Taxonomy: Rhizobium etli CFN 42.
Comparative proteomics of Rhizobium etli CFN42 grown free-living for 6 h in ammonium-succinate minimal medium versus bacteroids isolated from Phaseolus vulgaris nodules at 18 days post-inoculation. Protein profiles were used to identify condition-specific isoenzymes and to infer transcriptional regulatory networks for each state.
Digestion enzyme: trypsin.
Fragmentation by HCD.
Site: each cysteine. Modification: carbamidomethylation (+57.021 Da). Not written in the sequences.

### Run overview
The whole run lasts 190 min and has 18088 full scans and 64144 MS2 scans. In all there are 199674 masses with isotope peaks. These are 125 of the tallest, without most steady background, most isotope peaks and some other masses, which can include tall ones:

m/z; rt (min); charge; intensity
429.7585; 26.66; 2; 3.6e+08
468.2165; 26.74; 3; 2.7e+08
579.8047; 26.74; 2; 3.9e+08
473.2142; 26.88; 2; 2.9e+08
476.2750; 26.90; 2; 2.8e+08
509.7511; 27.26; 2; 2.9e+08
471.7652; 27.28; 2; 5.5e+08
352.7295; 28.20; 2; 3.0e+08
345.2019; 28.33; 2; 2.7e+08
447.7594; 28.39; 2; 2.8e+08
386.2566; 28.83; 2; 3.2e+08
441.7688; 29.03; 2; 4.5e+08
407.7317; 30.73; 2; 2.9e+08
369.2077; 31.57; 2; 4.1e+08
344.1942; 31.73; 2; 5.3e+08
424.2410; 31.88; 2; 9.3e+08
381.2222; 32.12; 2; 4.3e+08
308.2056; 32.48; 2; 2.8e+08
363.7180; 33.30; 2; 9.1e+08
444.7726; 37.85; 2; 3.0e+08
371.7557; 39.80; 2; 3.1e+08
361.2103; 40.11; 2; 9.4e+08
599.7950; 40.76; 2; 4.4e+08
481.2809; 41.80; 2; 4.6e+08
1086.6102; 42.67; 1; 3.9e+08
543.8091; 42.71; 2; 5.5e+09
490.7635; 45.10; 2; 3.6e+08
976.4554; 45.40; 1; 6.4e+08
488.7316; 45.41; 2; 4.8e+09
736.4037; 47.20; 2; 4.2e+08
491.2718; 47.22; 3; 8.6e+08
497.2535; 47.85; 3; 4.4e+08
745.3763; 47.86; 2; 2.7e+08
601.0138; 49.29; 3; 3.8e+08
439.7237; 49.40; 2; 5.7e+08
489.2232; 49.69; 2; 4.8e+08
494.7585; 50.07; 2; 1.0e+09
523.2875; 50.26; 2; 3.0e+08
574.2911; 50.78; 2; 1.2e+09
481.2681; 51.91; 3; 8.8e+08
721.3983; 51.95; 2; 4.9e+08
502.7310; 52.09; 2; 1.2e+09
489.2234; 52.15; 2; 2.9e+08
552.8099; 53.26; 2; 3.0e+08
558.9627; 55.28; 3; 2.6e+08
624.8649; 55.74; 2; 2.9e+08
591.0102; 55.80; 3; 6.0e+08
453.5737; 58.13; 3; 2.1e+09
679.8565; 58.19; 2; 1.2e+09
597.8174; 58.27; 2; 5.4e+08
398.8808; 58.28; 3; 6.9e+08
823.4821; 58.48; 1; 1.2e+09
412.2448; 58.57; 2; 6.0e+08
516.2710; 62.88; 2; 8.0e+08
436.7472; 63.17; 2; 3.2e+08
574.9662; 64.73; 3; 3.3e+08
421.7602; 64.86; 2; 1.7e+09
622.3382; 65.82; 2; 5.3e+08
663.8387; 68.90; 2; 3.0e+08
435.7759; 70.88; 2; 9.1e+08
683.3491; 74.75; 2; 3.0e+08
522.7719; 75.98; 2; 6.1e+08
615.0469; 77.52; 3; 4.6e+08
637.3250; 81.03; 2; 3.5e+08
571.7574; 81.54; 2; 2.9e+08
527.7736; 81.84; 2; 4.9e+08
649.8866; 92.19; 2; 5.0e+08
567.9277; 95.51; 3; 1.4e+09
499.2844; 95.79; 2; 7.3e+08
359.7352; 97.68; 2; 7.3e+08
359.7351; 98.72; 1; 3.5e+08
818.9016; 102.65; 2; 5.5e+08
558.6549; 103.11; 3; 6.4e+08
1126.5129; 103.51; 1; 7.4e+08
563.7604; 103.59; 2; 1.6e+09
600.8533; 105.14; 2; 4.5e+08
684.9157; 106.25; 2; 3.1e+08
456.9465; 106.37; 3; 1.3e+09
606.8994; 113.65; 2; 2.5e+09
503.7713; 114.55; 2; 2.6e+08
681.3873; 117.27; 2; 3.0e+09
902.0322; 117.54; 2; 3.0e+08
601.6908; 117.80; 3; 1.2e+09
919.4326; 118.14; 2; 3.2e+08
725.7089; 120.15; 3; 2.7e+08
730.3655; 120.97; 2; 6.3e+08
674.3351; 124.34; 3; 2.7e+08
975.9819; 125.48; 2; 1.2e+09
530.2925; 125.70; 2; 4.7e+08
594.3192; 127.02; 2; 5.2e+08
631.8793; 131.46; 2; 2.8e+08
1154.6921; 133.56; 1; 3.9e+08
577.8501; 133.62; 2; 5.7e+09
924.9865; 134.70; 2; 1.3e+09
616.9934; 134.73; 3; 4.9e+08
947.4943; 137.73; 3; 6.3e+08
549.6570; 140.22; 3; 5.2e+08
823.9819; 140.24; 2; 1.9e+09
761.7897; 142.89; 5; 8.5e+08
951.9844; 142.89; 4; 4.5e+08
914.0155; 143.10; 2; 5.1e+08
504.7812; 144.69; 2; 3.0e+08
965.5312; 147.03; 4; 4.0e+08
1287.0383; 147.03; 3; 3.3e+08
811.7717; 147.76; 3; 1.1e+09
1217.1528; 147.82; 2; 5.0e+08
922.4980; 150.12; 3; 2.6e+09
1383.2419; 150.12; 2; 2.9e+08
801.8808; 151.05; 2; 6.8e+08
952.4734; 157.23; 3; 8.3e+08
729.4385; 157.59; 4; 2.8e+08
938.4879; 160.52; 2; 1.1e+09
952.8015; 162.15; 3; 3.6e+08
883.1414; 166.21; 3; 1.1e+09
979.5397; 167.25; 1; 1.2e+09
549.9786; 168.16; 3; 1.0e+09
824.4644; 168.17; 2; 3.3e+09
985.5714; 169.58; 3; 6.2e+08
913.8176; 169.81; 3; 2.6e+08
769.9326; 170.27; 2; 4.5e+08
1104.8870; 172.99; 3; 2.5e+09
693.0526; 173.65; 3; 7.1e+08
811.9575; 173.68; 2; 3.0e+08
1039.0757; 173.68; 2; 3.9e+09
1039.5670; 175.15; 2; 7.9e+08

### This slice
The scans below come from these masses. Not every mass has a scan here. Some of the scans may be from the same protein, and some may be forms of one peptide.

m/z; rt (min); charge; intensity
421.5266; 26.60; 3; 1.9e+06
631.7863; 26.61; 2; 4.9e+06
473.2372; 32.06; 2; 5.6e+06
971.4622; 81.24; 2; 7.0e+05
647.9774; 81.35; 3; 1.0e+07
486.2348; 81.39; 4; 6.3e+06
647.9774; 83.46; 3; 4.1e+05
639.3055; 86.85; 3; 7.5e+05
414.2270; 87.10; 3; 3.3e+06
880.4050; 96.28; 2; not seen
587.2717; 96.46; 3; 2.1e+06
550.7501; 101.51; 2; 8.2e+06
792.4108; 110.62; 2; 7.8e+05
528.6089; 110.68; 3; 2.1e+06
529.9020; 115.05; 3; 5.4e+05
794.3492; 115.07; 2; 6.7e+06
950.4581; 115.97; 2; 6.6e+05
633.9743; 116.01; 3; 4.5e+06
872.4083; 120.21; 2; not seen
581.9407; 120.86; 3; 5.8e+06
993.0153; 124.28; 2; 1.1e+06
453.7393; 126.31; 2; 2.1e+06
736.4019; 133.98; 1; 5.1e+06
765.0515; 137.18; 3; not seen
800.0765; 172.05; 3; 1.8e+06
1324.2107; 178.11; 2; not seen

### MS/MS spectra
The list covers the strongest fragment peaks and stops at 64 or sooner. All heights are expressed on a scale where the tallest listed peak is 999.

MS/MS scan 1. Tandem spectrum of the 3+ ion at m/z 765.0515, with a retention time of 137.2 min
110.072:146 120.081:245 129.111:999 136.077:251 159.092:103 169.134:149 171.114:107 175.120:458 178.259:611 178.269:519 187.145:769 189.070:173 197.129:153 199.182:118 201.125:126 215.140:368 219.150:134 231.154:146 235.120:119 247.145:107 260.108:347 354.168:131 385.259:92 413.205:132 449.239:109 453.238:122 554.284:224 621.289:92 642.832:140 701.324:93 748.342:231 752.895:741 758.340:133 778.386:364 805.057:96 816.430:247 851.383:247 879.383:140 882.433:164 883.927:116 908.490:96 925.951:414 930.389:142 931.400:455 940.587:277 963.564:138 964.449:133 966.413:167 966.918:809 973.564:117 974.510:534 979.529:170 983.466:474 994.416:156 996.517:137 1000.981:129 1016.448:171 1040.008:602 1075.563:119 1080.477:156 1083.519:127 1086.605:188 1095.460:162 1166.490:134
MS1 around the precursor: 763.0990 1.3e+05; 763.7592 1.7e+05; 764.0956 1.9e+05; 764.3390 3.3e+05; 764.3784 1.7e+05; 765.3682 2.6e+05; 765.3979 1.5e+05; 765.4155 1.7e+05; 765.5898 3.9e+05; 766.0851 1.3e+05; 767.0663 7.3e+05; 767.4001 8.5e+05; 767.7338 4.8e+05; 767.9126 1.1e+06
Proposed sequence: TILDSGSDPAVLFRDEATTER (high, 90%)
Source protein: Probable cytochrome P450 hydroxylase protein (RHE_CH01585, Q2K9U9)
Fragment assignments: immonium F = 120.081, y1 = 175.120, a2 = 187.145, b2-H2O = 197.129, b2 = 215.140, y13^2 = 752.895, y16^2 = 882.433, y17^2 = 925.951, y18^2 = 983.466, y19^2 = 1040.008

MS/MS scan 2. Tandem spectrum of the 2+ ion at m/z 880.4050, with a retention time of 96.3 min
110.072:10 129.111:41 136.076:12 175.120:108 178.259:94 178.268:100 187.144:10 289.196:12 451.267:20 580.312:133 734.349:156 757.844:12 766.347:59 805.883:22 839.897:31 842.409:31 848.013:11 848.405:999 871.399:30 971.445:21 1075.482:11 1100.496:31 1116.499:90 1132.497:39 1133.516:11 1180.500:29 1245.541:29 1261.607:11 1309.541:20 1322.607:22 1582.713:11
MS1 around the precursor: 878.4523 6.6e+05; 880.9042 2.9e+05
Proposed sequence: LDQM[+15.9949]REEFDEYLR (very high, 99%)
Source protein: Hypothetical conserved protein (RHE_CH00018, Q2KE85)
Fragment assignments: immonium Y = 136.076, y1 = 175.120, y3 = 451.267, y4 = 580.312, y11-CH4SO^2 = 734.349, y11-NH3^2 = 757.844, y11^2 = 766.347, y6 = 842.409, precursor-CH4SO^2 = 848.405, precursor-H2O^2 = 871.399, y7 = 971.445, y8 = 1100.496, b9-CH4SO = 1116.499, b9 = 1180.500, b10-CH4SO = 1245.541, b10 = 1309.541, y12-CH4SO = 1582.713

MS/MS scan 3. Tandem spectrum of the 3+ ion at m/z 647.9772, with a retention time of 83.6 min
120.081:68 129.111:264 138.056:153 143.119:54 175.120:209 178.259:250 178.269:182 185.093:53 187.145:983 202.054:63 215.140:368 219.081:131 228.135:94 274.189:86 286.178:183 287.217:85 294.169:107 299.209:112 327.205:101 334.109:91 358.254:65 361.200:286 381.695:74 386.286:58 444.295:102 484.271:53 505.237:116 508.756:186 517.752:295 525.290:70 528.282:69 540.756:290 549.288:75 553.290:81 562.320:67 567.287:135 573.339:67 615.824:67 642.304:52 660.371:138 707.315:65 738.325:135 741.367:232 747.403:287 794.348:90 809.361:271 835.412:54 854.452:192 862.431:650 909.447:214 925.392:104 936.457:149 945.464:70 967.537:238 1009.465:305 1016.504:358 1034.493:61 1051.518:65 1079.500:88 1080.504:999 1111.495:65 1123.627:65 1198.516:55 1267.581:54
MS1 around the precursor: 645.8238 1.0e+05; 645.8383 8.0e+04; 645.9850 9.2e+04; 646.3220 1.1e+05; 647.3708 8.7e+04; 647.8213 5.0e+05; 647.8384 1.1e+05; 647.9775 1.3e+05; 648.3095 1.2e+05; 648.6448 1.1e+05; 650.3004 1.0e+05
Proposed sequence: HRPHFSTGNVAFDDWR (very high, 99%)
Source protein: Hypothetical conserved protein (RHE_CH00018, Q2KE85)
Fragment assignments: immonium F = 120.081, y1 = 175.120, b2 = 294.169, y2 = 361.200, b6^2 = 381.695, b9^2 = 517.752, b4 = 528.282, b10^2 = 567.287, precursor-NH3^3 = 642.304, y5 = 738.325, y6 = 809.361, b9 = 1034.493, y9 = 1079.500, y11 = 1267.581
Apparently also in the isolation window: TIAM[+15.9949]DSSEGLVR (2+), giving b2 = 215.140, y2 = 274.189, b3 = 286.178, y4 = 444.295, y5 = 573.339, y6 = 660.371, y7 = 747.403, y8 = 862.431, y9 = 1009.465, y10 = 1080.504

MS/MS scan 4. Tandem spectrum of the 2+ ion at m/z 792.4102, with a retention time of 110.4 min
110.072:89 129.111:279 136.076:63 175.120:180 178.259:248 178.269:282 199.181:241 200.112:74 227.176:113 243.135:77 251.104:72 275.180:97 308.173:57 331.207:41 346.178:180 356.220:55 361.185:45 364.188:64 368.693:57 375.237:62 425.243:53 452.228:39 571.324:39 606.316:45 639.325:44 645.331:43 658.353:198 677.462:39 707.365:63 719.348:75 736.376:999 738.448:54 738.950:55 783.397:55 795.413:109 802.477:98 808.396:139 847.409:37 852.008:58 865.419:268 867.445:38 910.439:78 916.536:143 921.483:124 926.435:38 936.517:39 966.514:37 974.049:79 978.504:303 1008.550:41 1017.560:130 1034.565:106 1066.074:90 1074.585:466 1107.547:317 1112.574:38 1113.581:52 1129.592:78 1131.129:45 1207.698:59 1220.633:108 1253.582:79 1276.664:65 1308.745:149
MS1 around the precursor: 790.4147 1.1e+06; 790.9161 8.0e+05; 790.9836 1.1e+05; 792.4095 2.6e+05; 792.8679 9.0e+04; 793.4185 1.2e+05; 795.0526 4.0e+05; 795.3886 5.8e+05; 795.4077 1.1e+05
Proposed sequence: YSLLELEPPEHTR (very high, 99%)
Source protein: Probable cytochrome P450 hydroxylase protein (RHE_CH01585, Q2K9U9)
Fragment assignments: immonium H = 110.072, immonium Y = 136.076, y1 = 175.120, int. LL-CO = 199.181, int. LL = 227.176, int. LE = 243.135, b2 = 251.104, b3-H2O = 346.178, int. LLE = 356.220, b3 = 364.188, y6^2 = 368.693, b5 = 606.316, y5 = 639.325, y11-H2O^2 = 658.353, y6-NH3 = 719.348, y6 = 736.376, precursor-H2O^2 = 783.397, y7-H2O = 847.409, y7 = 865.419, y8 = 978.504, y9 = 1107.547, y10 = 1220.633

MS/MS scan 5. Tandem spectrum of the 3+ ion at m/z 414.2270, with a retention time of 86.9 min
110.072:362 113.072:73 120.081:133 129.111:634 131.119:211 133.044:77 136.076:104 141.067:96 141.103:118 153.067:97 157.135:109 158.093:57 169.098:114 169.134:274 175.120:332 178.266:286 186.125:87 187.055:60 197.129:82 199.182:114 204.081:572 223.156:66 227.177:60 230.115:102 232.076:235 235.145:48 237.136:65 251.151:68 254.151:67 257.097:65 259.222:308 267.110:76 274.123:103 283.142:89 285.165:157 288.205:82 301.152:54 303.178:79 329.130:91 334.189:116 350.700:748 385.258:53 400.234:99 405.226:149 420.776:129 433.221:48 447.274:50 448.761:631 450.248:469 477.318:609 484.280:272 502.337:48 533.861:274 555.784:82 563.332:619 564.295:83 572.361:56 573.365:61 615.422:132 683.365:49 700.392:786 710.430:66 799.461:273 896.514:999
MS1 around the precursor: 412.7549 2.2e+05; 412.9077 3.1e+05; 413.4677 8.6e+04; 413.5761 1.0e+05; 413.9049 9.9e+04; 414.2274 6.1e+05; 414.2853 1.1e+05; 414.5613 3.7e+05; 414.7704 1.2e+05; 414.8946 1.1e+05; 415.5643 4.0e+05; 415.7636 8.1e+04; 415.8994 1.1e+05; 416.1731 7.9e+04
Proposed sequence: ICAPVHIFQR (very high, 99%)
Source protein: Probable cytochrome P450 hydroxylase protein (RHE_CH01585, Q2K9U9)
Fragment assignments: immonium H = 110.072, immonium F = 120.081, immonium C(cam) = 133.044, int. AP-CO = 141.103, y1-NH3 = 158.093, int. AP = 169.098, int. PV-CO = 169.134, y1 = 175.120, int. PV = 197.129, int. CA-CO = 204.081, int. HI-CO = 223.156, int. CA = 232.076, int. VH = 237.136, int. HI = 251.151, b2 = 274.123, y2 = 303.178, int. CAP = 329.130, int. PVH = 334.189, y5^2 = 350.700, y6^2 = 400.234, int. APVH = 405.226, y3-NH3 = 433.221, int. PVHI = 447.274, y7^2 = 448.761, y3 = 450.248, y8^2 = 484.280, y9-NH3^2 = 555.784, y4 = 563.332, y9^2 = 564.295, y5-NH3 = 683.365, y5 = 700.392, y6 = 799.461, y7 = 896.514

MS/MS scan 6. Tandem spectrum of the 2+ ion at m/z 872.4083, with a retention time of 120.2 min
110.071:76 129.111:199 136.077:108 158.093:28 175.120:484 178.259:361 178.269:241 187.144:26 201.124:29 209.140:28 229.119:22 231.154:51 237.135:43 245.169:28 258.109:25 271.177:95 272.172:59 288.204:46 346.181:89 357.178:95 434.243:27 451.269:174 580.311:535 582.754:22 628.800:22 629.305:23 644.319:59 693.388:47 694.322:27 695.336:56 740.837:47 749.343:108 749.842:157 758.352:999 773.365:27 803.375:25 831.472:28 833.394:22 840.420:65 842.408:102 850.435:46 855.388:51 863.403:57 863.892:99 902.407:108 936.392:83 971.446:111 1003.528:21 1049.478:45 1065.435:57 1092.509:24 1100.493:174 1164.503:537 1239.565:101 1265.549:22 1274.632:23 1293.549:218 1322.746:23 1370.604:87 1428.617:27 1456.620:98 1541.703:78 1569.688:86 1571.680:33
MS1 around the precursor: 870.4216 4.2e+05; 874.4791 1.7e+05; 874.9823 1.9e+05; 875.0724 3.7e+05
Compared with scan 2, this peptide measures about 15.99 Da lighter. Recurring here: that scan's y1, y3, y4, y6, y7 and y8. Shifted by that mass, divided by the ion's charge: that scan's b9 to 1164.503, b10 to 1293.549, y11^2 to 758.352.
Proposed sequence: LDQMREEFDEYLR (very high, 99%)
Source protein: Hypothetical conserved protein (RHE_CH00018, Q2KE85)
Fragment assignments: immonium Y = 136.077, y1-NH3 = 158.093, y1 = 175.120, a2 = 201.124, b2 = 229.119, y2-NH3 = 271.177, y2 = 288.204, b3 = 357.178, y3-NH3 = 434.243, y3 = 451.269, y4 = 580.311, b9^2 = 582.754, y9^2 = 628.800, y9^2 M+1 = 629.305, b5 = 644.319, y10^2 = 694.322, y5 = 695.336, y11-H2O^2 = 749.343, y11-NH3^2 = 749.842, y11^2 = 758.352, b6 = 773.365, y6 = 842.408, precursor-H2O^2 = 863.403, precursor-NH3^2 = 863.892, b7 = 902.407, y7 = 971.446, b8 = 1049.478, y8 = 1100.493, b9 = 1164.503, y9-NH3 = 1239.565, a10 = 1265.549, b10 = 1293.549, y10-NH3 = 1370.604, a11 = 1428.617, b11 = 1456.620, a12 = 1541.703, b12 = 1569.688

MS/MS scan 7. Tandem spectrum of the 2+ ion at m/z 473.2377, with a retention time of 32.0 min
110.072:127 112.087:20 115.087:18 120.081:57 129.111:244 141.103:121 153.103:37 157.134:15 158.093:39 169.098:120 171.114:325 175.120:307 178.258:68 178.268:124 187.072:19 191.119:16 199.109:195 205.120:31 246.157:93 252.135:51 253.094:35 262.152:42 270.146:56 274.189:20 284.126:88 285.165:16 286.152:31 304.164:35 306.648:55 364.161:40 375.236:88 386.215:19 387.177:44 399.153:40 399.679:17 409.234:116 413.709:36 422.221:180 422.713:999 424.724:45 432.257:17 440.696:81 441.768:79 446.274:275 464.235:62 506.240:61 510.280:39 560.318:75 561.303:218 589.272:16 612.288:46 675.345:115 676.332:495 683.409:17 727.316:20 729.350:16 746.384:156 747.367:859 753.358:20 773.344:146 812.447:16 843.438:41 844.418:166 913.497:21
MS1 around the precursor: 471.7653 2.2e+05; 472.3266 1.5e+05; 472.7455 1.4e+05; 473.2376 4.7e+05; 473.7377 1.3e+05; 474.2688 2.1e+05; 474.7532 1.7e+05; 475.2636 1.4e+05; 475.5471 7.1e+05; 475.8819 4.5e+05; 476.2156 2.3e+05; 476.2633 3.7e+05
Proposed sequence: TPADN[+0.9840]ATVR (very high, 98%)
Source protein: Thioredoxin peroxidase (RHE_CH01791, Q2K9A0)
Fragment assignments: immonium R-NH3 = 112.087, int. PA-CO = 141.103, y1-NH3 = 158.093, int. PA = 169.098, a2 = 171.114, y1 = 175.120, int. AD = 187.072, b2 = 199.109, b3-H2O = 252.135, b3 = 270.146, y2 = 274.189, int. PAD = 284.126, y3 = 375.236, int. PADN[+0.9840] = 399.153, y8-H2O^2 = 413.709, y8^2 = 422.713, y4 = 446.274, precursor-H2O^2 = 464.235, y5 = 561.303, y6 = 676.332, y7-H2O = 729.350, y7 = 747.367, y8 = 844.418

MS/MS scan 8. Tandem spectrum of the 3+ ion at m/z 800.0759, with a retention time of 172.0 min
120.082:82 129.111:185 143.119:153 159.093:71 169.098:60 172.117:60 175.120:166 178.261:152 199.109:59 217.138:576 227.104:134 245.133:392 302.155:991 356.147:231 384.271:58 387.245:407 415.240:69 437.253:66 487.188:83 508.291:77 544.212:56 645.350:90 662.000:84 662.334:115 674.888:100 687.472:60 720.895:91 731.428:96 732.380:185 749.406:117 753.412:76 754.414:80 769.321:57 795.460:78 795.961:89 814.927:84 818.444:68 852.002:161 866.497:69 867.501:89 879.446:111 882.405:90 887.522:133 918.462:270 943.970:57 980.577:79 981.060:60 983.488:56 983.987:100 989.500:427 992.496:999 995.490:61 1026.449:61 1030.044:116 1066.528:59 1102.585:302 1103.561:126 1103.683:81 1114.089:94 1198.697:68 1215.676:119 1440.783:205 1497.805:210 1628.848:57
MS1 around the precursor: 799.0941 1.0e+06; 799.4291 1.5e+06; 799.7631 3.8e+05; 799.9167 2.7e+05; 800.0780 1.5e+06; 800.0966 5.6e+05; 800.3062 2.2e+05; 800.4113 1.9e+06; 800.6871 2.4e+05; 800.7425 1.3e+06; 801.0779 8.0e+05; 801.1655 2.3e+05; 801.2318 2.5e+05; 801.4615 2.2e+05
Proposed sequence: MIGIPEEMGPQLLAWSHAYVR (very high, 99%)
Source protein: Probable cytochrome P450 hydroxylase protein (RHE_CH01585, Q2K9U9)
Fragment assignments: immonium W = 159.093, y1 = 175.120, int. PE-CO = 199.109, a2 = 217.138, int. PE = 227.104, b2 = 245.133, b3 = 302.155, int. PEE = 356.147, a4 = 387.245, b4 = 415.240, y3 = 437.253, int. PEEM = 487.188, y4 = 508.291, int. PEEMG = 544.212, y5 = 645.350, y12^2 = 720.895, y6 = 732.380, y13^2 = 749.406, y14^2 = 814.927, y15^2 = 879.446, y7 = 918.462, y16^2 = 943.970, y17-H2O^2 = 983.488, y17-NH3^2 = 983.987, y8 = 989.500, y17^2 = 992.496, y9 = 1102.585, b20-H2O^2 = 1103.561, y10 = 1215.676, y12 = 1440.783, y13 = 1497.805, y14 = 1628.848

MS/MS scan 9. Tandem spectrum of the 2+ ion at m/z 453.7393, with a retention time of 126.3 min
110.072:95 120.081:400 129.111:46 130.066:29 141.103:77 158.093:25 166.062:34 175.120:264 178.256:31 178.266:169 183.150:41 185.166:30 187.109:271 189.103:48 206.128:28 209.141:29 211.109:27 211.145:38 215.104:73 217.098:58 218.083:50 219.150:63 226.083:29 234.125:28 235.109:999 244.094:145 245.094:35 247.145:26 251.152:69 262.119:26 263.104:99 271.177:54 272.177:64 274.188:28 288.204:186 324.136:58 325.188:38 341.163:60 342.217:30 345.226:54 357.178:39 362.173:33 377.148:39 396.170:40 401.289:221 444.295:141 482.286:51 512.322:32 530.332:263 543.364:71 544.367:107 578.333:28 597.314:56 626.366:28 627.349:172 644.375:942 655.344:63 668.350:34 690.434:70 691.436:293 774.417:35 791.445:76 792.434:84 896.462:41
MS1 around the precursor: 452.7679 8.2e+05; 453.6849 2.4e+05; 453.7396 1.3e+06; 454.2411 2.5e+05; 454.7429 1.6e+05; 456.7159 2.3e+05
Proposed sequence: N[+0.9840]FNEILR (very high, 99%)
Source protein: Thioredoxin peroxidase (RHE_CH01791, Q2K9A0)
Fragment assignments: immonium F = 120.081, y1-NH3 = 158.093, y1 = 175.120, int. NE-H2O = 226.083, int. FN-CO = 234.125, a2 = 235.109, int. NE = 244.094, b2-H2O = 245.094, int. FN = 262.119, b2 = 263.104, y2-NH3 = 271.177, y2 = 288.204, int. NEI = 357.178, b3 = 377.148, y3 = 401.289, y4-H2O = 512.322, y4 = 530.332, y5-H2O = 626.366, y5-NH3 = 627.349, y5 = 644.375, y6-NH3 = 774.417, y6 = 791.445

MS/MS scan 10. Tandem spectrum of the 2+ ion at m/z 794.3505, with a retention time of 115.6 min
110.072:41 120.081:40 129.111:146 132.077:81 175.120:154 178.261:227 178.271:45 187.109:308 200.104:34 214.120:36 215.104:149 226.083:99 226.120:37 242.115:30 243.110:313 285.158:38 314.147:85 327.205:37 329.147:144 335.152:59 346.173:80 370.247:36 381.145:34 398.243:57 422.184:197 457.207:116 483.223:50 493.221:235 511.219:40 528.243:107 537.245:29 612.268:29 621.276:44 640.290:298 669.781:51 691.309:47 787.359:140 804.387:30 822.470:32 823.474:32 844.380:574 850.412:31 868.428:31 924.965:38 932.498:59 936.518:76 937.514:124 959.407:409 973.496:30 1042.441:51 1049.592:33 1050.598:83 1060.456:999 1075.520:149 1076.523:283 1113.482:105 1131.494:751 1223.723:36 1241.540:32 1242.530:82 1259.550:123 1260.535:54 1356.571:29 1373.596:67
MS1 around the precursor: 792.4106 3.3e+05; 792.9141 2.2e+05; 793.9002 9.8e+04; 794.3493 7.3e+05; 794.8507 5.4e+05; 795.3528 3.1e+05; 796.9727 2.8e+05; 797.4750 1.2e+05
Proposed sequence: DVNQATDGFFASCR (very high, 99%)
Source protein: Hypothetical conserved protein (RHE_CH00018, Q2KE85)
Fragment assignments: immonium F = 120.081, y1 = 175.120, a2 = 187.109, int. QA = 200.104, int. VN = 214.120, b2 = 215.104, int. NQ = 243.110, int. NQA = 314.147, b3 = 329.147, y2 = 335.152, y3 = 422.184, b4 = 457.207, y4 = 493.221, b5-NH3 = 511.219, b5 = 528.243, b6-NH3 = 612.268, y11-H2O^2 = 621.276, y5 = 640.290, y6 = 787.359, y7 = 844.380, y8 = 959.407, y9-H2O = 1042.441, y9 = 1060.456, y10-H2O = 1113.482, y10 = 1131.494, y11-H2O = 1241.540, y11-NH3 = 1242.530, y11 = 1259.550, y12-NH3 = 1356.571, y12 = 1373.596
Apparently also in the isolation window: LAAAALPQPGTAFSDR (2+), giving b4 = 327.205, b5 = 398.243, y8 = 850.412, y10 = 1075.520

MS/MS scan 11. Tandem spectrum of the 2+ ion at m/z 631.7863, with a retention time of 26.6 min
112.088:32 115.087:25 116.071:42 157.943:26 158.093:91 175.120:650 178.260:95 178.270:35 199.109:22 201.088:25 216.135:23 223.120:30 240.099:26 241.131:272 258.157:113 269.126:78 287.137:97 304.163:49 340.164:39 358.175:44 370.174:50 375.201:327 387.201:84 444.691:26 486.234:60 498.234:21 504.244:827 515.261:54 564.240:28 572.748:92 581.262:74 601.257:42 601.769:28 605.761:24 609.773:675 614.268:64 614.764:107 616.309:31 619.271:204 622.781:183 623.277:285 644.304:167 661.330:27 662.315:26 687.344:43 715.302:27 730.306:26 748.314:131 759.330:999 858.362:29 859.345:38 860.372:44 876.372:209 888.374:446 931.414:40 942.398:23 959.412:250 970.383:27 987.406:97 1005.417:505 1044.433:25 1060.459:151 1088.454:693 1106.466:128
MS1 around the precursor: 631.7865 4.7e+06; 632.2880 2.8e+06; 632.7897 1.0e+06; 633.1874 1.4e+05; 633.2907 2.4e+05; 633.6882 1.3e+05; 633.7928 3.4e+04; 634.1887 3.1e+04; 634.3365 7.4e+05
Proposed sequence: TREQEDEAER (very high, 99%)
Source protein: Probable cytochrome P450 hydroxylase protein (RHE_CH01585, Q2K9U9)
Fragment assignments: immonium R-NH3 = 112.088, y1-NH3 = 158.093, y1 = 175.120, int. EA = 201.088, b2-NH3 = 241.131, b2 = 258.157, y2-NH3 = 287.137, y2 = 304.163, y3-NH3 = 358.175, b3-NH3 = 370.174, y3 = 375.201, b3 = 387.201, b7^2 = 444.691, y4-H2O = 486.234, b4-NH3 = 498.234, y4 = 504.244, b4 = 515.261, y9-NH3^2 = 572.748, y9^2 = 581.262, y5-H2O = 601.257, a5 = 616.309, y5 = 619.271, precursor-H2O^2 = 622.781, precursor-NH3^2 = 623.277, b5 = 644.304, y6-H2O = 730.306, y6 = 748.314, b6 = 759.330, y7-H2O = 858.362, y7-NH3 = 859.345, y7 = 876.372, b7 = 888.374, a8 = 931.414, b8 = 959.412, y8-H2O = 987.406, y8 = 1005.417, a9 = 1060.459, b9 = 1088.454

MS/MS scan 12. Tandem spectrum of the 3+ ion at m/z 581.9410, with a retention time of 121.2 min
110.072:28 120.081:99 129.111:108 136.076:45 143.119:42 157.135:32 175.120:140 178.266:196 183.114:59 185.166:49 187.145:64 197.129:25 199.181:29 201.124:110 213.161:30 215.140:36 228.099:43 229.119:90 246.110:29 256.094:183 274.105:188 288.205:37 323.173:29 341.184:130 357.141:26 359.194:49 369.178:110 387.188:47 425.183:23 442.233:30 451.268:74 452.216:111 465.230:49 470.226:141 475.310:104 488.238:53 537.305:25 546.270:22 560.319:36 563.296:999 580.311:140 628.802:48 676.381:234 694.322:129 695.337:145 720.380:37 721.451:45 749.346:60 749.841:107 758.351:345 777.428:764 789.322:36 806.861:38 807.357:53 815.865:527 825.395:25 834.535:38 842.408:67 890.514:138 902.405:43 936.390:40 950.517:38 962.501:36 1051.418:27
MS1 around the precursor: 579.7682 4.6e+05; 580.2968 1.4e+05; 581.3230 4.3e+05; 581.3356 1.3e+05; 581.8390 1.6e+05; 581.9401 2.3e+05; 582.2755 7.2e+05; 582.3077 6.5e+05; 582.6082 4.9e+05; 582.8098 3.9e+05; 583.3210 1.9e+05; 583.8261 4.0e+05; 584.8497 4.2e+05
Same neutral mass as scan 6, in a different charge state. Shared peaks include that scan's y2, y3, y4, y5, y6, y9^2, y10^2 and y11^2.
Proposed sequence: LDQMREEFDEYLR (very high, 99%)
Source protein: Hypothetical conserved protein (RHE_CH00018, Q2KE85)
Fragment assignments: immonium F = 120.081, immonium Y = 136.076, y1 = 175.120, a2 = 201.124, b2 = 229.119, y2 = 288.205, b6^2 = 387.188, y3 = 451.268, y4 = 580.311, y9^2 = 628.802, y10^2 = 694.322, y5 = 695.337, y11-H2O^2 = 749.346, y11-NH3^2 = 749.841, y11^2 = 758.351, y12-H2O^2 = 806.861, y12-NH3^2 = 807.357, y12^2 = 815.865, y6 = 842.408, b7 = 902.405

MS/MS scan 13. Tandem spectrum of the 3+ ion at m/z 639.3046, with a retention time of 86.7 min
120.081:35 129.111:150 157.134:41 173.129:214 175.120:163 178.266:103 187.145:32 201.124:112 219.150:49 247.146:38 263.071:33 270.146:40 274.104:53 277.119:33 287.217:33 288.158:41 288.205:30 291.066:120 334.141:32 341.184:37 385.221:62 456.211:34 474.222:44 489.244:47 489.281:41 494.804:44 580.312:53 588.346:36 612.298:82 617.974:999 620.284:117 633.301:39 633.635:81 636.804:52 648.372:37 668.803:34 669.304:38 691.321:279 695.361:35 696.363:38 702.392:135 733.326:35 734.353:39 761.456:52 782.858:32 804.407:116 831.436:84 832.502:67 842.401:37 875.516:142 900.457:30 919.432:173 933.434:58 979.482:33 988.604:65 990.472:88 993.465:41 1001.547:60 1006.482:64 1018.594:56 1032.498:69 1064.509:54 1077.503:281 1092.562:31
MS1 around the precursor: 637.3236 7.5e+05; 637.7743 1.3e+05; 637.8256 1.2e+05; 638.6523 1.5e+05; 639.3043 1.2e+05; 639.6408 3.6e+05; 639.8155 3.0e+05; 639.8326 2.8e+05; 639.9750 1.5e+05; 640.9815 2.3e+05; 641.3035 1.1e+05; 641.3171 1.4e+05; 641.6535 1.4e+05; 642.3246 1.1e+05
Compared with scan 2, this peptide measures about 156.10 Da heavier. The peaks in common include that scan's y1, y4 and y6.
Proposed sequence: RLDQM[+15.9949]REEFDEYLR (high, 90%)
Source protein: Hypothetical conserved protein (RHE_CH00018, Q2KE85)
Fragment assignments: immonium F = 120.081, y1 = 175.120, y2 = 288.205, b3 = 385.221, y4 = 580.312, precursor-CH4SO^3 = 617.974, y9-NH3^2 = 620.284, precursor-H2O^3 = 633.301, precursor-NH3^3 = 633.635, b10^2 = 668.803, b10^2 M+1 = 669.304, b11^2 = 733.326, y6 = 842.401

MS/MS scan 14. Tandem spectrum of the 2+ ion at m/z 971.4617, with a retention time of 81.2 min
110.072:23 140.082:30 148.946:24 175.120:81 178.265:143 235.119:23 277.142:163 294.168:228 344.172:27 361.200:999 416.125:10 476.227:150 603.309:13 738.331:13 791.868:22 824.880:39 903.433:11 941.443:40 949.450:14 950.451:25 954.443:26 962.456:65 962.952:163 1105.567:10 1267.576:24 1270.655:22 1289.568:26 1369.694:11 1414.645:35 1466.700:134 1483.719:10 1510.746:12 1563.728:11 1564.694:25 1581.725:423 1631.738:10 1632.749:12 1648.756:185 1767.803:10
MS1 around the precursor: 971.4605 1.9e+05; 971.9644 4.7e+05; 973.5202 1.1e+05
Same neutral mass as scan 3, at another charge, but 2 min earlier. Shared peaks include that scan's b2, y1, y2 and y11.
Proposed sequence: HRPHFSTGNVAFDDWR (high, 90%)
Source protein: Hypothetical conserved protein (RHE_CH00018, Q2KE85)
Fragment assignments: immonium H = 110.072, y1 = 175.120, int. PH = 235.119, b2-NH3 = 277.142, b2 = 294.168, y2-NH3 = 344.172, y2 = 361.200, y3 = 476.227, y14^2 = 824.880, b8-NH3 = 903.433, precursor-H2O^2 = 962.456, precursor-NH3^2 = 962.952, y11 = 1267.576, y12 = 1414.645, b13 = 1466.700, b14-H2O = 1563.728, b14-NH3 = 1564.694, b14 = 1581.725, y14-NH3 = 1631.738, y14-NH3 M+1 = 1632.749, y14 = 1648.756, b15 = 1767.803

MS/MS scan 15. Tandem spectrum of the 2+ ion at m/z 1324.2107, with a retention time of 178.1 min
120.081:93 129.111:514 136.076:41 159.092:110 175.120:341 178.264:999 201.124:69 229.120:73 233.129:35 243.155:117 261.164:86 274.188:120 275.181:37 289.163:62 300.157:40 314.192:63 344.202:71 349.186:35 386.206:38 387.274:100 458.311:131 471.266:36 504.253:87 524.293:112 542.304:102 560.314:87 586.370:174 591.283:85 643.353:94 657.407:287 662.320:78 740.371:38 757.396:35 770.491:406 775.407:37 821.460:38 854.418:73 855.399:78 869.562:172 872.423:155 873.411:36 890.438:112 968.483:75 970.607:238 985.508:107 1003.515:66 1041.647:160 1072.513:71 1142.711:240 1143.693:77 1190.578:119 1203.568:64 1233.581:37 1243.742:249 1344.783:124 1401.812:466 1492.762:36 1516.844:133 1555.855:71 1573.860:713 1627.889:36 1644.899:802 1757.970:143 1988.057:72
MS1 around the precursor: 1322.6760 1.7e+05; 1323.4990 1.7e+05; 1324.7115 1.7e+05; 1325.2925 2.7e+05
Proposed sequence: no reliable match

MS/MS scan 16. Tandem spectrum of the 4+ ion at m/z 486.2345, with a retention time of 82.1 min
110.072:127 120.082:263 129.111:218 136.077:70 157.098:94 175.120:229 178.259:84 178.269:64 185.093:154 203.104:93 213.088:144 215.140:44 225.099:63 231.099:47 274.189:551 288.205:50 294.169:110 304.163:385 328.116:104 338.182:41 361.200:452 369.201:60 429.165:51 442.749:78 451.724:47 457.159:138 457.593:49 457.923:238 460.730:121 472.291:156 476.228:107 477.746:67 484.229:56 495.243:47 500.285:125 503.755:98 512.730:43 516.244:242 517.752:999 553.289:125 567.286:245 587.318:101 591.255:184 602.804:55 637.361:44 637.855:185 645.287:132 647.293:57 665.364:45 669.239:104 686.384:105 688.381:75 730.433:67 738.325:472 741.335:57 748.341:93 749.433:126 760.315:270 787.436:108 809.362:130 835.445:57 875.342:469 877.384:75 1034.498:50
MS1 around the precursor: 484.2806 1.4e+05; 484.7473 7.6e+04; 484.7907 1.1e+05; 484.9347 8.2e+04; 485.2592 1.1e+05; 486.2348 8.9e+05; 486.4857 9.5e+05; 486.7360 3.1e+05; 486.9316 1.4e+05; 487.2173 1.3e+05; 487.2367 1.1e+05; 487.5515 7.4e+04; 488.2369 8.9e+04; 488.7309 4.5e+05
Same neutral mass as scan 14, in a different charge state. The peaks in common include that scan's b2, y1, y2 and y3.
Proposed sequence: HRPHFSTGNVAFDDWR (very high, 99%)
Source protein: Hypothetical conserved protein (RHE_CH00018, Q2KE85)
Fragment assignments: immonium H = 110.072, immonium F = 120.082, y1 = 175.120, b2 = 294.169, b5^2 = 338.182, y2 = 361.200, b8-H2O^2 = 451.724, b8^2 = 460.730, y3 = 476.228, b9^2 = 517.752, b10^2 = 567.286, y4 = 591.255, b11^2 = 602.804, y5 = 738.325, y6 = 809.362, b9 = 1034.498

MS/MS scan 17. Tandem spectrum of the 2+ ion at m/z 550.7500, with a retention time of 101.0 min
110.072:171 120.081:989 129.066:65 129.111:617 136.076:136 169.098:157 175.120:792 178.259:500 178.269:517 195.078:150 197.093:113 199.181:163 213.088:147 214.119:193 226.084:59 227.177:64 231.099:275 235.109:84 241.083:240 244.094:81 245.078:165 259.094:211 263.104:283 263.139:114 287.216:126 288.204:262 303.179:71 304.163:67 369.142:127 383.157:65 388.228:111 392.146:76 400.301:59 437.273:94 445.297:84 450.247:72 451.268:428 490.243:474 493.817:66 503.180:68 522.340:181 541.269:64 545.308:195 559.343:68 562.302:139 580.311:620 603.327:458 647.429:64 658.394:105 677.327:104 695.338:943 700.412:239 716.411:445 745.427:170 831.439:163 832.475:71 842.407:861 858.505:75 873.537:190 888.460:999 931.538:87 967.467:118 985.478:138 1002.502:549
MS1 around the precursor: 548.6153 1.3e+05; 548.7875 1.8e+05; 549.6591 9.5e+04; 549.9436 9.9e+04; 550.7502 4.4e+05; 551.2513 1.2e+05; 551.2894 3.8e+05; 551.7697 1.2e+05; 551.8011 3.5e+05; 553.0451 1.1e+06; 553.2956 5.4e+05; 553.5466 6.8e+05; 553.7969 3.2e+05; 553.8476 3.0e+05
Compared with scan 12, the neutral mass is about 643.32 Da lighter. Shared peaks include that scan's y1, y2, y3, y4, y5 and y6. Moved by the same mass: scan 12's b7 to 259.094 (b2 here).
Proposed sequence: EEFDEYLR (very high, 99%)
Source protein: Hypothetical conserved protein (RHE_CH00018, Q2KE85)
Fragment assignments: immonium F = 120.081, immonium Y = 136.076, y1 = 175.120, a2 = 231.099, b2-H2O = 241.083, b2 = 259.094, y2 = 288.204, int. EFD = 392.146, y3 = 451.268, b4-H2O = 503.180, y4-H2O = 562.302, y4 = 580.311, y5-H2O = 677.327, y5 = 695.338, y6 = 842.407
Apparently also in the isolation window: VNGDLIWER (2+), giving b2 = 214.119, y2 = 304.163, y3 = 490.243, y4 = 603.327, y5 = 716.411, y6 = 831.439, y7 = 888.460, y8 = 1002.502

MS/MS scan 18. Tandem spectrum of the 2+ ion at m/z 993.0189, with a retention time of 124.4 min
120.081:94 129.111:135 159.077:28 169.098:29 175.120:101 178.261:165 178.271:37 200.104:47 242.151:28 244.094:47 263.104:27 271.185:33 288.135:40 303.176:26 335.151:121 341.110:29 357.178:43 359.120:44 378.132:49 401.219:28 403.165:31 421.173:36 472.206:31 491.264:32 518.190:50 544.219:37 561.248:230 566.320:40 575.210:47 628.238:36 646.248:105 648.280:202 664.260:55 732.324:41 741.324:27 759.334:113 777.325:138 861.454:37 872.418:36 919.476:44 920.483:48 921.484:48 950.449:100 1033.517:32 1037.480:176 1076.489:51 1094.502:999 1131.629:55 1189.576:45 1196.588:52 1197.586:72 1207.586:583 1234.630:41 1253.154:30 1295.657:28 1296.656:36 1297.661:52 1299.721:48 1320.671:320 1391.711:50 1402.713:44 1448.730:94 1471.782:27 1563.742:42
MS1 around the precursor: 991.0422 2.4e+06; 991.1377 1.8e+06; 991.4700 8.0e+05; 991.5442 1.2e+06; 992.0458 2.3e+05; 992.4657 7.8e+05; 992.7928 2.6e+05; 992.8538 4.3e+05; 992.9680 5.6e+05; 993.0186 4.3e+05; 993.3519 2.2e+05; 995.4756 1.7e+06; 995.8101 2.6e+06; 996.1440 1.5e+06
Proposed sequence: unassigned

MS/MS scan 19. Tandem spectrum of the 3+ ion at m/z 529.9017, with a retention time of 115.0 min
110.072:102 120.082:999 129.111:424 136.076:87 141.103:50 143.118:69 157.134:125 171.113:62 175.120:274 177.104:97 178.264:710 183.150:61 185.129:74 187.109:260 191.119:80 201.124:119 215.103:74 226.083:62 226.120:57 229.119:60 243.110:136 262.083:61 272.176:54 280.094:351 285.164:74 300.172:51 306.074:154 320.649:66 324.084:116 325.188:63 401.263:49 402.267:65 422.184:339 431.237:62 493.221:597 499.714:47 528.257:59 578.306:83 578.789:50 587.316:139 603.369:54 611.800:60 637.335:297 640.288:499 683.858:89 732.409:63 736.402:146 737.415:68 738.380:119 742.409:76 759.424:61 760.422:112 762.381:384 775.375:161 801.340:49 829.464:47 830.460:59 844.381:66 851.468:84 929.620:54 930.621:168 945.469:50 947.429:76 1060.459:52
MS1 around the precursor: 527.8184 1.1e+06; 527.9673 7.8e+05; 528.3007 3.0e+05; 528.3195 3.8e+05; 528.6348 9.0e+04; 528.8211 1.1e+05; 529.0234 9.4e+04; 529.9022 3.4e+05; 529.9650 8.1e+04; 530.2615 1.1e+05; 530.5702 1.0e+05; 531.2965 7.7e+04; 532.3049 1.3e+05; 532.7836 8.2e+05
Same neutral mass as scan 10, at another charge. The peaks in common include that scan's b2, y1, y3, y4, y5, y7 and y9.
Proposed sequence: DVNQATDGFFASCR (very high, 99%)
Source protein: Hypothetical conserved protein (RHE_CH00018, Q2KE85)
Fragment assignments: immonium F = 120.082, y1 = 175.120, a2 = 187.109, b2 = 215.103, y5^2 = 320.649, y3 = 422.184, y4 = 493.221, y5 = 640.288, b8 = 801.340, y7 = 844.381, y9 = 1060.459

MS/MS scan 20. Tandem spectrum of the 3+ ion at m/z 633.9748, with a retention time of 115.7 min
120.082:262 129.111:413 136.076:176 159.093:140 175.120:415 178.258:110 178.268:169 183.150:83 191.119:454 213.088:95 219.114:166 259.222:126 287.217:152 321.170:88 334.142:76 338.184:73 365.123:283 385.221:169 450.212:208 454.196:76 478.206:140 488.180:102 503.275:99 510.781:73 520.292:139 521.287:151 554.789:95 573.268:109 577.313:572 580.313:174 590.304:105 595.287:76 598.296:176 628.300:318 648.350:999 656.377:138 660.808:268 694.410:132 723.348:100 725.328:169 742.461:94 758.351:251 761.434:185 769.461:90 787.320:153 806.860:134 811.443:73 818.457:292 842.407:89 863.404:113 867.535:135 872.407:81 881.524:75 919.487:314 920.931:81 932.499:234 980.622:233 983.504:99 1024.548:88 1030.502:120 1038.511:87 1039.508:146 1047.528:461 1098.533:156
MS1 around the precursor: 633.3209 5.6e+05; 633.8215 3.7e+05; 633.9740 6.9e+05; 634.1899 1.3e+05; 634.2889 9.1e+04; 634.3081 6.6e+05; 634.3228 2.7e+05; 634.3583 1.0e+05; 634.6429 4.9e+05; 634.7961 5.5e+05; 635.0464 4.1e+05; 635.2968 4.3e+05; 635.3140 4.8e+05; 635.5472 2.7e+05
Compared with scan 13, the neutral mass is about 15.99 Da lighter. Shared peaks include scan 13's b3, y1, y4 and y6. Moved by the same mass, divided by the ion's charge: that scan's b10^2 to 660.808, b11^2 to 725.328.
Proposed sequence: RLDQMREEFDEYLR (very high, 99%)
Source protein: Hypothetical conserved protein (RHE_CH00018, Q2KE85)
Fragment assignments: immonium F = 120.082, immonium Y = 136.076, y1 = 175.120, b3 = 385.221, y4 = 580.313, precursor-NH3^3 = 628.300, b10^2 = 660.808, b11^2 = 725.328, y11^2 = 758.351, b12^2 = 806.860, y6 = 842.407, b13^2 = 863.404, y13^2 = 872.407
Apparently also in the isolation window: AFDNGLAGPFTR (2+), giving b2 = 219.114, b3 = 334.142, y4 = 520.292, y5 = 577.313, y6 = 648.350, y7 = 761.434, y8 = 818.457, y9 = 932.499, y10 = 1047.528

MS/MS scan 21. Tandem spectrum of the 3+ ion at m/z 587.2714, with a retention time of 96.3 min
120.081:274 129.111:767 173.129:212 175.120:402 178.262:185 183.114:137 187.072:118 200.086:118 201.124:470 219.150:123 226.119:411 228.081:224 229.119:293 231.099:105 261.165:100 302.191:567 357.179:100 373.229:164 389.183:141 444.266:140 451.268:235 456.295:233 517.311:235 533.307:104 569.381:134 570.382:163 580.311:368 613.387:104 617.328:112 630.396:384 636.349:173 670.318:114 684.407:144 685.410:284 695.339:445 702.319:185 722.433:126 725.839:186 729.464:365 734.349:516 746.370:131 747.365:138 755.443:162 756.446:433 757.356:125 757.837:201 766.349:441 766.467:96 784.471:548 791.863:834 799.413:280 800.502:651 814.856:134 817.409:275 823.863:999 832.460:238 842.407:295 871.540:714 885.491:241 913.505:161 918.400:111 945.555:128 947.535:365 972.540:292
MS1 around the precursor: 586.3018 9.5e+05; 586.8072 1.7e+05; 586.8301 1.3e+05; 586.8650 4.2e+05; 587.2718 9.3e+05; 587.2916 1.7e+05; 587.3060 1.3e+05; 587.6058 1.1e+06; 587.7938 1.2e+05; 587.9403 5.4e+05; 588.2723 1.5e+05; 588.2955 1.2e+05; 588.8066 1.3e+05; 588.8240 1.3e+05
The same neutral mass as scan 2, in a different charge state and at about the same time. Shared peaks include scan 2's y1, y3, y4, y6 and y11^2.
Proposed sequence: LDQM[+15.9949]REEFDEYLR (very high, 99%)
Source protein: Hypothetical conserved protein (RHE_CH00018, Q2KE85)
Fragment assignments: immonium F = 120.081, y1 = 175.120, a2 = 201.124, b2 = 229.119, b3 = 357.179, y3 = 451.268, y4 = 580.311, y10-CH4SO^2 = 670.318, y5 = 695.339, y10^2 = 702.319, y11-CH4SO^2 = 734.349, y11-NH3^2 = 757.837, y11^2 = 766.349, y12-CH4SO^2 = 791.863, y12-H2O^2 = 814.856, y12^2 = 823.863, y6 = 842.407, b7 = 918.400
Apparently also in the isolation window: DATEADLPAIR (2+), giving b2 = 187.072, y4 = 456.295, y5 = 569.381, y6 = 684.407, y7 = 755.443

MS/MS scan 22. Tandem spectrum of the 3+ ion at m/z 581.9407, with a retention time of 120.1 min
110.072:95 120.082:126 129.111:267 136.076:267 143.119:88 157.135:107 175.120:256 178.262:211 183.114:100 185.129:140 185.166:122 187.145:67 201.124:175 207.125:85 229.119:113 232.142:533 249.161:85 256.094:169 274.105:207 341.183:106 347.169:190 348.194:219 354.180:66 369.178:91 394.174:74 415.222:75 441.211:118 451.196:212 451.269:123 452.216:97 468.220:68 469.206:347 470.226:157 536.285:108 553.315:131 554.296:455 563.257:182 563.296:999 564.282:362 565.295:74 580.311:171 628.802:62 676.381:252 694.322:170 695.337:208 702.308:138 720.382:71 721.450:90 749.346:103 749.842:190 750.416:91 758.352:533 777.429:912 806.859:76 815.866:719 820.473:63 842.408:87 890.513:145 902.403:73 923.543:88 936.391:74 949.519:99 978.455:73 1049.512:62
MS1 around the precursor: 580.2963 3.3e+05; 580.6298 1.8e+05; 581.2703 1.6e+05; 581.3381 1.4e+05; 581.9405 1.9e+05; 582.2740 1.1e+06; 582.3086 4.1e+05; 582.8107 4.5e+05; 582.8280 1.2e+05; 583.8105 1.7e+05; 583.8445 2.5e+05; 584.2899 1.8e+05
The same precursor as scan 12. Shared peaks include that scan's y3, y4, y5, y6, y9^2, y10^2, y11^2 and y12^2.
Proposed sequence: LDQMREEFDEYLR (very high, 99%)
Source protein: Hypothetical conserved protein (RHE_CH00018, Q2KE85)
Fragment assignments: immonium F = 120.082, immonium Y = 136.076, y1 = 175.120, a2 = 201.124, b2 = 229.119, y3 = 451.269, y4 = 580.311, y9^2 = 628.802, y10^2 = 694.322, y5 = 695.337, y11-H2O^2 = 749.346, y11-NH3^2 = 749.842, y11^2 = 758.352, y12-H2O^2 = 806.859, y12^2 = 815.866, y6 = 842.408, b7 = 902.403

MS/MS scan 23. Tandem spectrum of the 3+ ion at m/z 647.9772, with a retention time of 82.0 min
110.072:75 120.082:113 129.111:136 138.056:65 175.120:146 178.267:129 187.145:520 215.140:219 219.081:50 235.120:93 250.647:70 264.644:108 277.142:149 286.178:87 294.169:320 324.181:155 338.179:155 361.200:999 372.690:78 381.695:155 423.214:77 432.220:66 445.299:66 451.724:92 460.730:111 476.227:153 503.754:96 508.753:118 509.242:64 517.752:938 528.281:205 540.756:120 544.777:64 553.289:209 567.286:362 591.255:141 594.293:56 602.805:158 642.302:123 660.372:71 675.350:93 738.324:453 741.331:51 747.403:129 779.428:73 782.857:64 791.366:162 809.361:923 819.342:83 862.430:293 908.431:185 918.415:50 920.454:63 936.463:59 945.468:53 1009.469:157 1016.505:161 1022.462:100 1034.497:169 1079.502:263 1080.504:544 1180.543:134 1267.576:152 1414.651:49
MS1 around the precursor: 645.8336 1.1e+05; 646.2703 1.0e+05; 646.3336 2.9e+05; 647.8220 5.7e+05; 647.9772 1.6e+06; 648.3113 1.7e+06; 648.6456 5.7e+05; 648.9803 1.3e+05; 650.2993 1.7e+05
Same precursor as scan 3, but 2 min earlier. Shared peaks include scan 3's b9^2, b10^2, y1, y2, y5, y6, y9 and y11.
Proposed sequence: HRPHFSTGNVAFDDWR (very high, 99%)
Source protein: Hypothetical conserved protein (RHE_CH00018, Q2KE85)
Fragment assignments: immonium H = 110.072, immonium F = 120.082, y1 = 175.120, int. PH = 235.120, b4^2 = 264.644, b2-NH3 = 277.142, b2 = 294.169, b5^2 = 338.179, y2 = 361.200, b6-H2O^2 = 372.690, b6^2 = 381.695, b7-H2O^2 = 423.214, b7^2 = 432.220, b8-H2O^2 = 451.724, b8^2 = 460.730, y3 = 476.227, b9-NH3^2 = 509.242, b9^2 = 517.752, b4 = 528.281, b10^2 = 567.286, y4 = 591.255, b11-NH3^2 = 594.293, b11^2 = 602.805, precursor-NH3^3 = 642.302, b5 = 675.350, y5 = 738.324, b14-NH3^2 = 782.857, b14^2 = 791.366, y6 = 809.361, y7 = 908.431, b8 = 920.454, b9 = 1034.497, y9 = 1079.502, y10 = 1180.543, y11 = 1267.576, y12 = 1414.651

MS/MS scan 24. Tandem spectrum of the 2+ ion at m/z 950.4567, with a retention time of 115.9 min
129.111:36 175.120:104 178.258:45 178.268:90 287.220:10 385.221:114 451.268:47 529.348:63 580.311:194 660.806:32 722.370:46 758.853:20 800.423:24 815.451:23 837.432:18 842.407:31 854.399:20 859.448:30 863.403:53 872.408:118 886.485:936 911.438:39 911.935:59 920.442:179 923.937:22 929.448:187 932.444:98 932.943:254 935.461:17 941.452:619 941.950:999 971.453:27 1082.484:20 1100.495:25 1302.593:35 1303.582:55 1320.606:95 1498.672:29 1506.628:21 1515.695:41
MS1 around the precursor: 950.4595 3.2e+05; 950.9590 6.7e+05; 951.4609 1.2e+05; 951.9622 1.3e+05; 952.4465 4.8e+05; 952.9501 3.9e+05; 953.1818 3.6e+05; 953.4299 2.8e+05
Same neutral mass as scan 20, in a different charge state and at about the same time. Recurring here: that scan's b3, b10^2, b13^2, y1, y4, y6 and y13^2.
Proposed sequence: RLDQMREEFDEYLR (very high, 99%)
Source protein: Hypothetical conserved protein (RHE_CH00018, Q2KE85)
Fragment assignments: y1 = 175.120, b3 = 385.221, y3 = 451.268, y4 = 580.311, b10^2 = 660.806, b6 = 800.423, y6 = 842.407, b13-H2O^2 = 854.399, b13^2 = 863.403, y13^2 = 872.408, precursor-H2O^2 = 941.452, precursor-NH3^2 = 941.950, y7 = 971.453, y8-H2O = 1082.484, y8 = 1100.495, b10-H2O = 1302.593, b10-NH3 = 1303.582, b10 = 1320.606, y11-NH3 = 1498.672, y11 = 1515.695

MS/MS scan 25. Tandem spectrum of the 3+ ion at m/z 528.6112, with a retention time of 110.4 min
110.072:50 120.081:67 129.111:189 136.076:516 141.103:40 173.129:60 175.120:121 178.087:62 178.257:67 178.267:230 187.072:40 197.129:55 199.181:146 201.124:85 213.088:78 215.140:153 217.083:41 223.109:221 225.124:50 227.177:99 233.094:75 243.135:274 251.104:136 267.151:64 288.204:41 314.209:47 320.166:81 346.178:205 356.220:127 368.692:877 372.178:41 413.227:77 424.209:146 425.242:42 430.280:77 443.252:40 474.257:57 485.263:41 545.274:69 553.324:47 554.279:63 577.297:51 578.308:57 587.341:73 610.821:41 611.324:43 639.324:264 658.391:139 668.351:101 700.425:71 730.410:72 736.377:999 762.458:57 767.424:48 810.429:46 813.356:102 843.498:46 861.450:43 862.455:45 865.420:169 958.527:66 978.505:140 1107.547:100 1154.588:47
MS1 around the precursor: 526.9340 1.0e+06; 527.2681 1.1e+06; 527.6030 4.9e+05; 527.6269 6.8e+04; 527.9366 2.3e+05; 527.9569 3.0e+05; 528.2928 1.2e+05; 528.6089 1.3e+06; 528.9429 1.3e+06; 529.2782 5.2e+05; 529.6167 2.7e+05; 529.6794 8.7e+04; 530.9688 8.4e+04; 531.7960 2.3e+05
The same neutral mass as scan 4, at another charge and at about the same time. Shared peaks include scan 4's b2, y1, y5, y6, y6^2, y7, y8 and y9.
Proposed sequence: YSLLELEPPEHTR (very high, 99%)
Source protein: Probable cytochrome P450 hydroxylase protein (RHE_CH01585, Q2K9U9)
Fragment assignments: immonium H = 110.072, immonium Y = 136.076, int. SL-CO = 173.129, y1 = 175.120, int. LL-CO = 199.181, int. SL = 201.124, int. LE-CO = 215.140, a2 = 223.109, int. LE-H2O = 225.124, int. LL = 227.177, b2-H2O = 233.094, int. LE = 243.135, b2 = 251.104, int. SLL = 314.209, y5^2 = 320.166, b3-H2O = 346.178, int. LLE = 356.220, y6^2 = 368.692, int. ELE = 372.178, y3 = 413.227, y7-H2O^2 = 424.209, int. SLLE = 443.252, y12^3 = 474.257, int. LELE = 485.263, y9-H2O^2 = 545.274, y9^2 = 554.279, y10^2 = 610.821, y10^2 M+1 = 611.324, y5 = 639.324, y6 = 736.377, y7 = 865.420, y8 = 978.505, y9 = 1107.547

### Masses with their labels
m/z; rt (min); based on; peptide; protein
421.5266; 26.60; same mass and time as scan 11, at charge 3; TREQEDEAER; Probable cytochrome P450 hydroxylase protein (Q2K9U9)
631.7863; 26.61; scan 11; TREQEDEAER; Probable cytochrome P450 hydroxylase protein (Q2K9U9)
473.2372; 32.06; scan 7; TPADN[+0.9840]ATVR; Thioredoxin peroxidase (Q2K9A0)
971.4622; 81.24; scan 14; HRPHFSTGNVAFDDWR; Hypothetical conserved protein (Q2KE85)
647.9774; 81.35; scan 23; HRPHFSTGNVAFDDWR; Hypothetical conserved protein (Q2KE85)
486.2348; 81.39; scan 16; HRPHFSTGNVAFDDWR; Hypothetical conserved protein (Q2KE85)
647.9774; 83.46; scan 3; HRPHFSTGNVAFDDWR; Hypothetical conserved protein (Q2KE85)
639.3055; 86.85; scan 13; RLDQM[+15.9949]REEFDEYLR; Hypothetical conserved protein (Q2KE85)
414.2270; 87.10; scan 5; ICAPVHIFQR; Probable cytochrome P450 hydroxylase protein (Q2K9U9)
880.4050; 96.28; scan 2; LDQM[+15.9949]REEFDEYLR; Hypothetical conserved protein (Q2KE85)
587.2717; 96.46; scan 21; LDQM[+15.9949]REEFDEYLR; Hypothetical conserved protein (Q2KE85)
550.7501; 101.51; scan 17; EEFDEYLR; Hypothetical conserved protein (Q2KE85)
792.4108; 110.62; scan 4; YSLLELEPPEHTR; Probable cytochrome P450 hydroxylase protein (Q2K9U9)
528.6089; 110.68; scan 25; YSLLELEPPEHTR; Probable cytochrome P450 hydroxylase protein (Q2K9U9)
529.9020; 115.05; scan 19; DVNQATDGFFASCR; Hypothetical conserved protein (Q2KE85)
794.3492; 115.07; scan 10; DVNQATDGFFASCR; Hypothetical conserved protein (Q2KE85)
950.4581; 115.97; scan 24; RLDQMREEFDEYLR; Hypothetical conserved protein (Q2KE85)
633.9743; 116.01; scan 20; RLDQMREEFDEYLR; Hypothetical conserved protein (Q2KE85)
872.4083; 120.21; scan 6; LDQMREEFDEYLR; Hypothetical conserved protein (Q2KE85)
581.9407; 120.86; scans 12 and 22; LDQMREEFDEYLR; Hypothetical conserved protein (Q2KE85)
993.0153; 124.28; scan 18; unknown; -
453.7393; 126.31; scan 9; N[+0.9840]FNEILR; Thioredoxin peroxidase (Q2K9A0)
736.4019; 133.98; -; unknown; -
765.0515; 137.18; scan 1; TILDSGSDPAVLFRDEATTER; Probable cytochrome P450 hydroxylase protein (Q2K9U9)
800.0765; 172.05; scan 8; MIGIPEEMGPQLLAWSHAYVR; Probable cytochrome P450 hydroxylase protein (Q2K9U9)
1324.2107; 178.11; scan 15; unknown; -

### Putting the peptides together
- Scans 1, 4, 5, 8, 11 and 25: 5 peptides of Probable cytochrome P450 hydroxylase protein (RHE_CH01585, Q2K9U9). These scans cover residues 99-111, 167-187, 194-203, 271-291 and 299-308 of its 414 residues.
- Scans 2, 3, 6, 10, 12, 13, 14, 16, 17, 19, 20, 21, 22, 23 and 24: 5 peptides of Hypothetical conserved protein (RHE_CH00018, Q2KE85). These scans cover residues 76-89, 95-110 and 123-136 of its 171 residues.
- Scans 7 and 9: 2 peptides of Thioredoxin peroxidase (RHE_CH01791, Q2K9A0). These scans cover residues 123-131 and 155-161 of its 219 residues.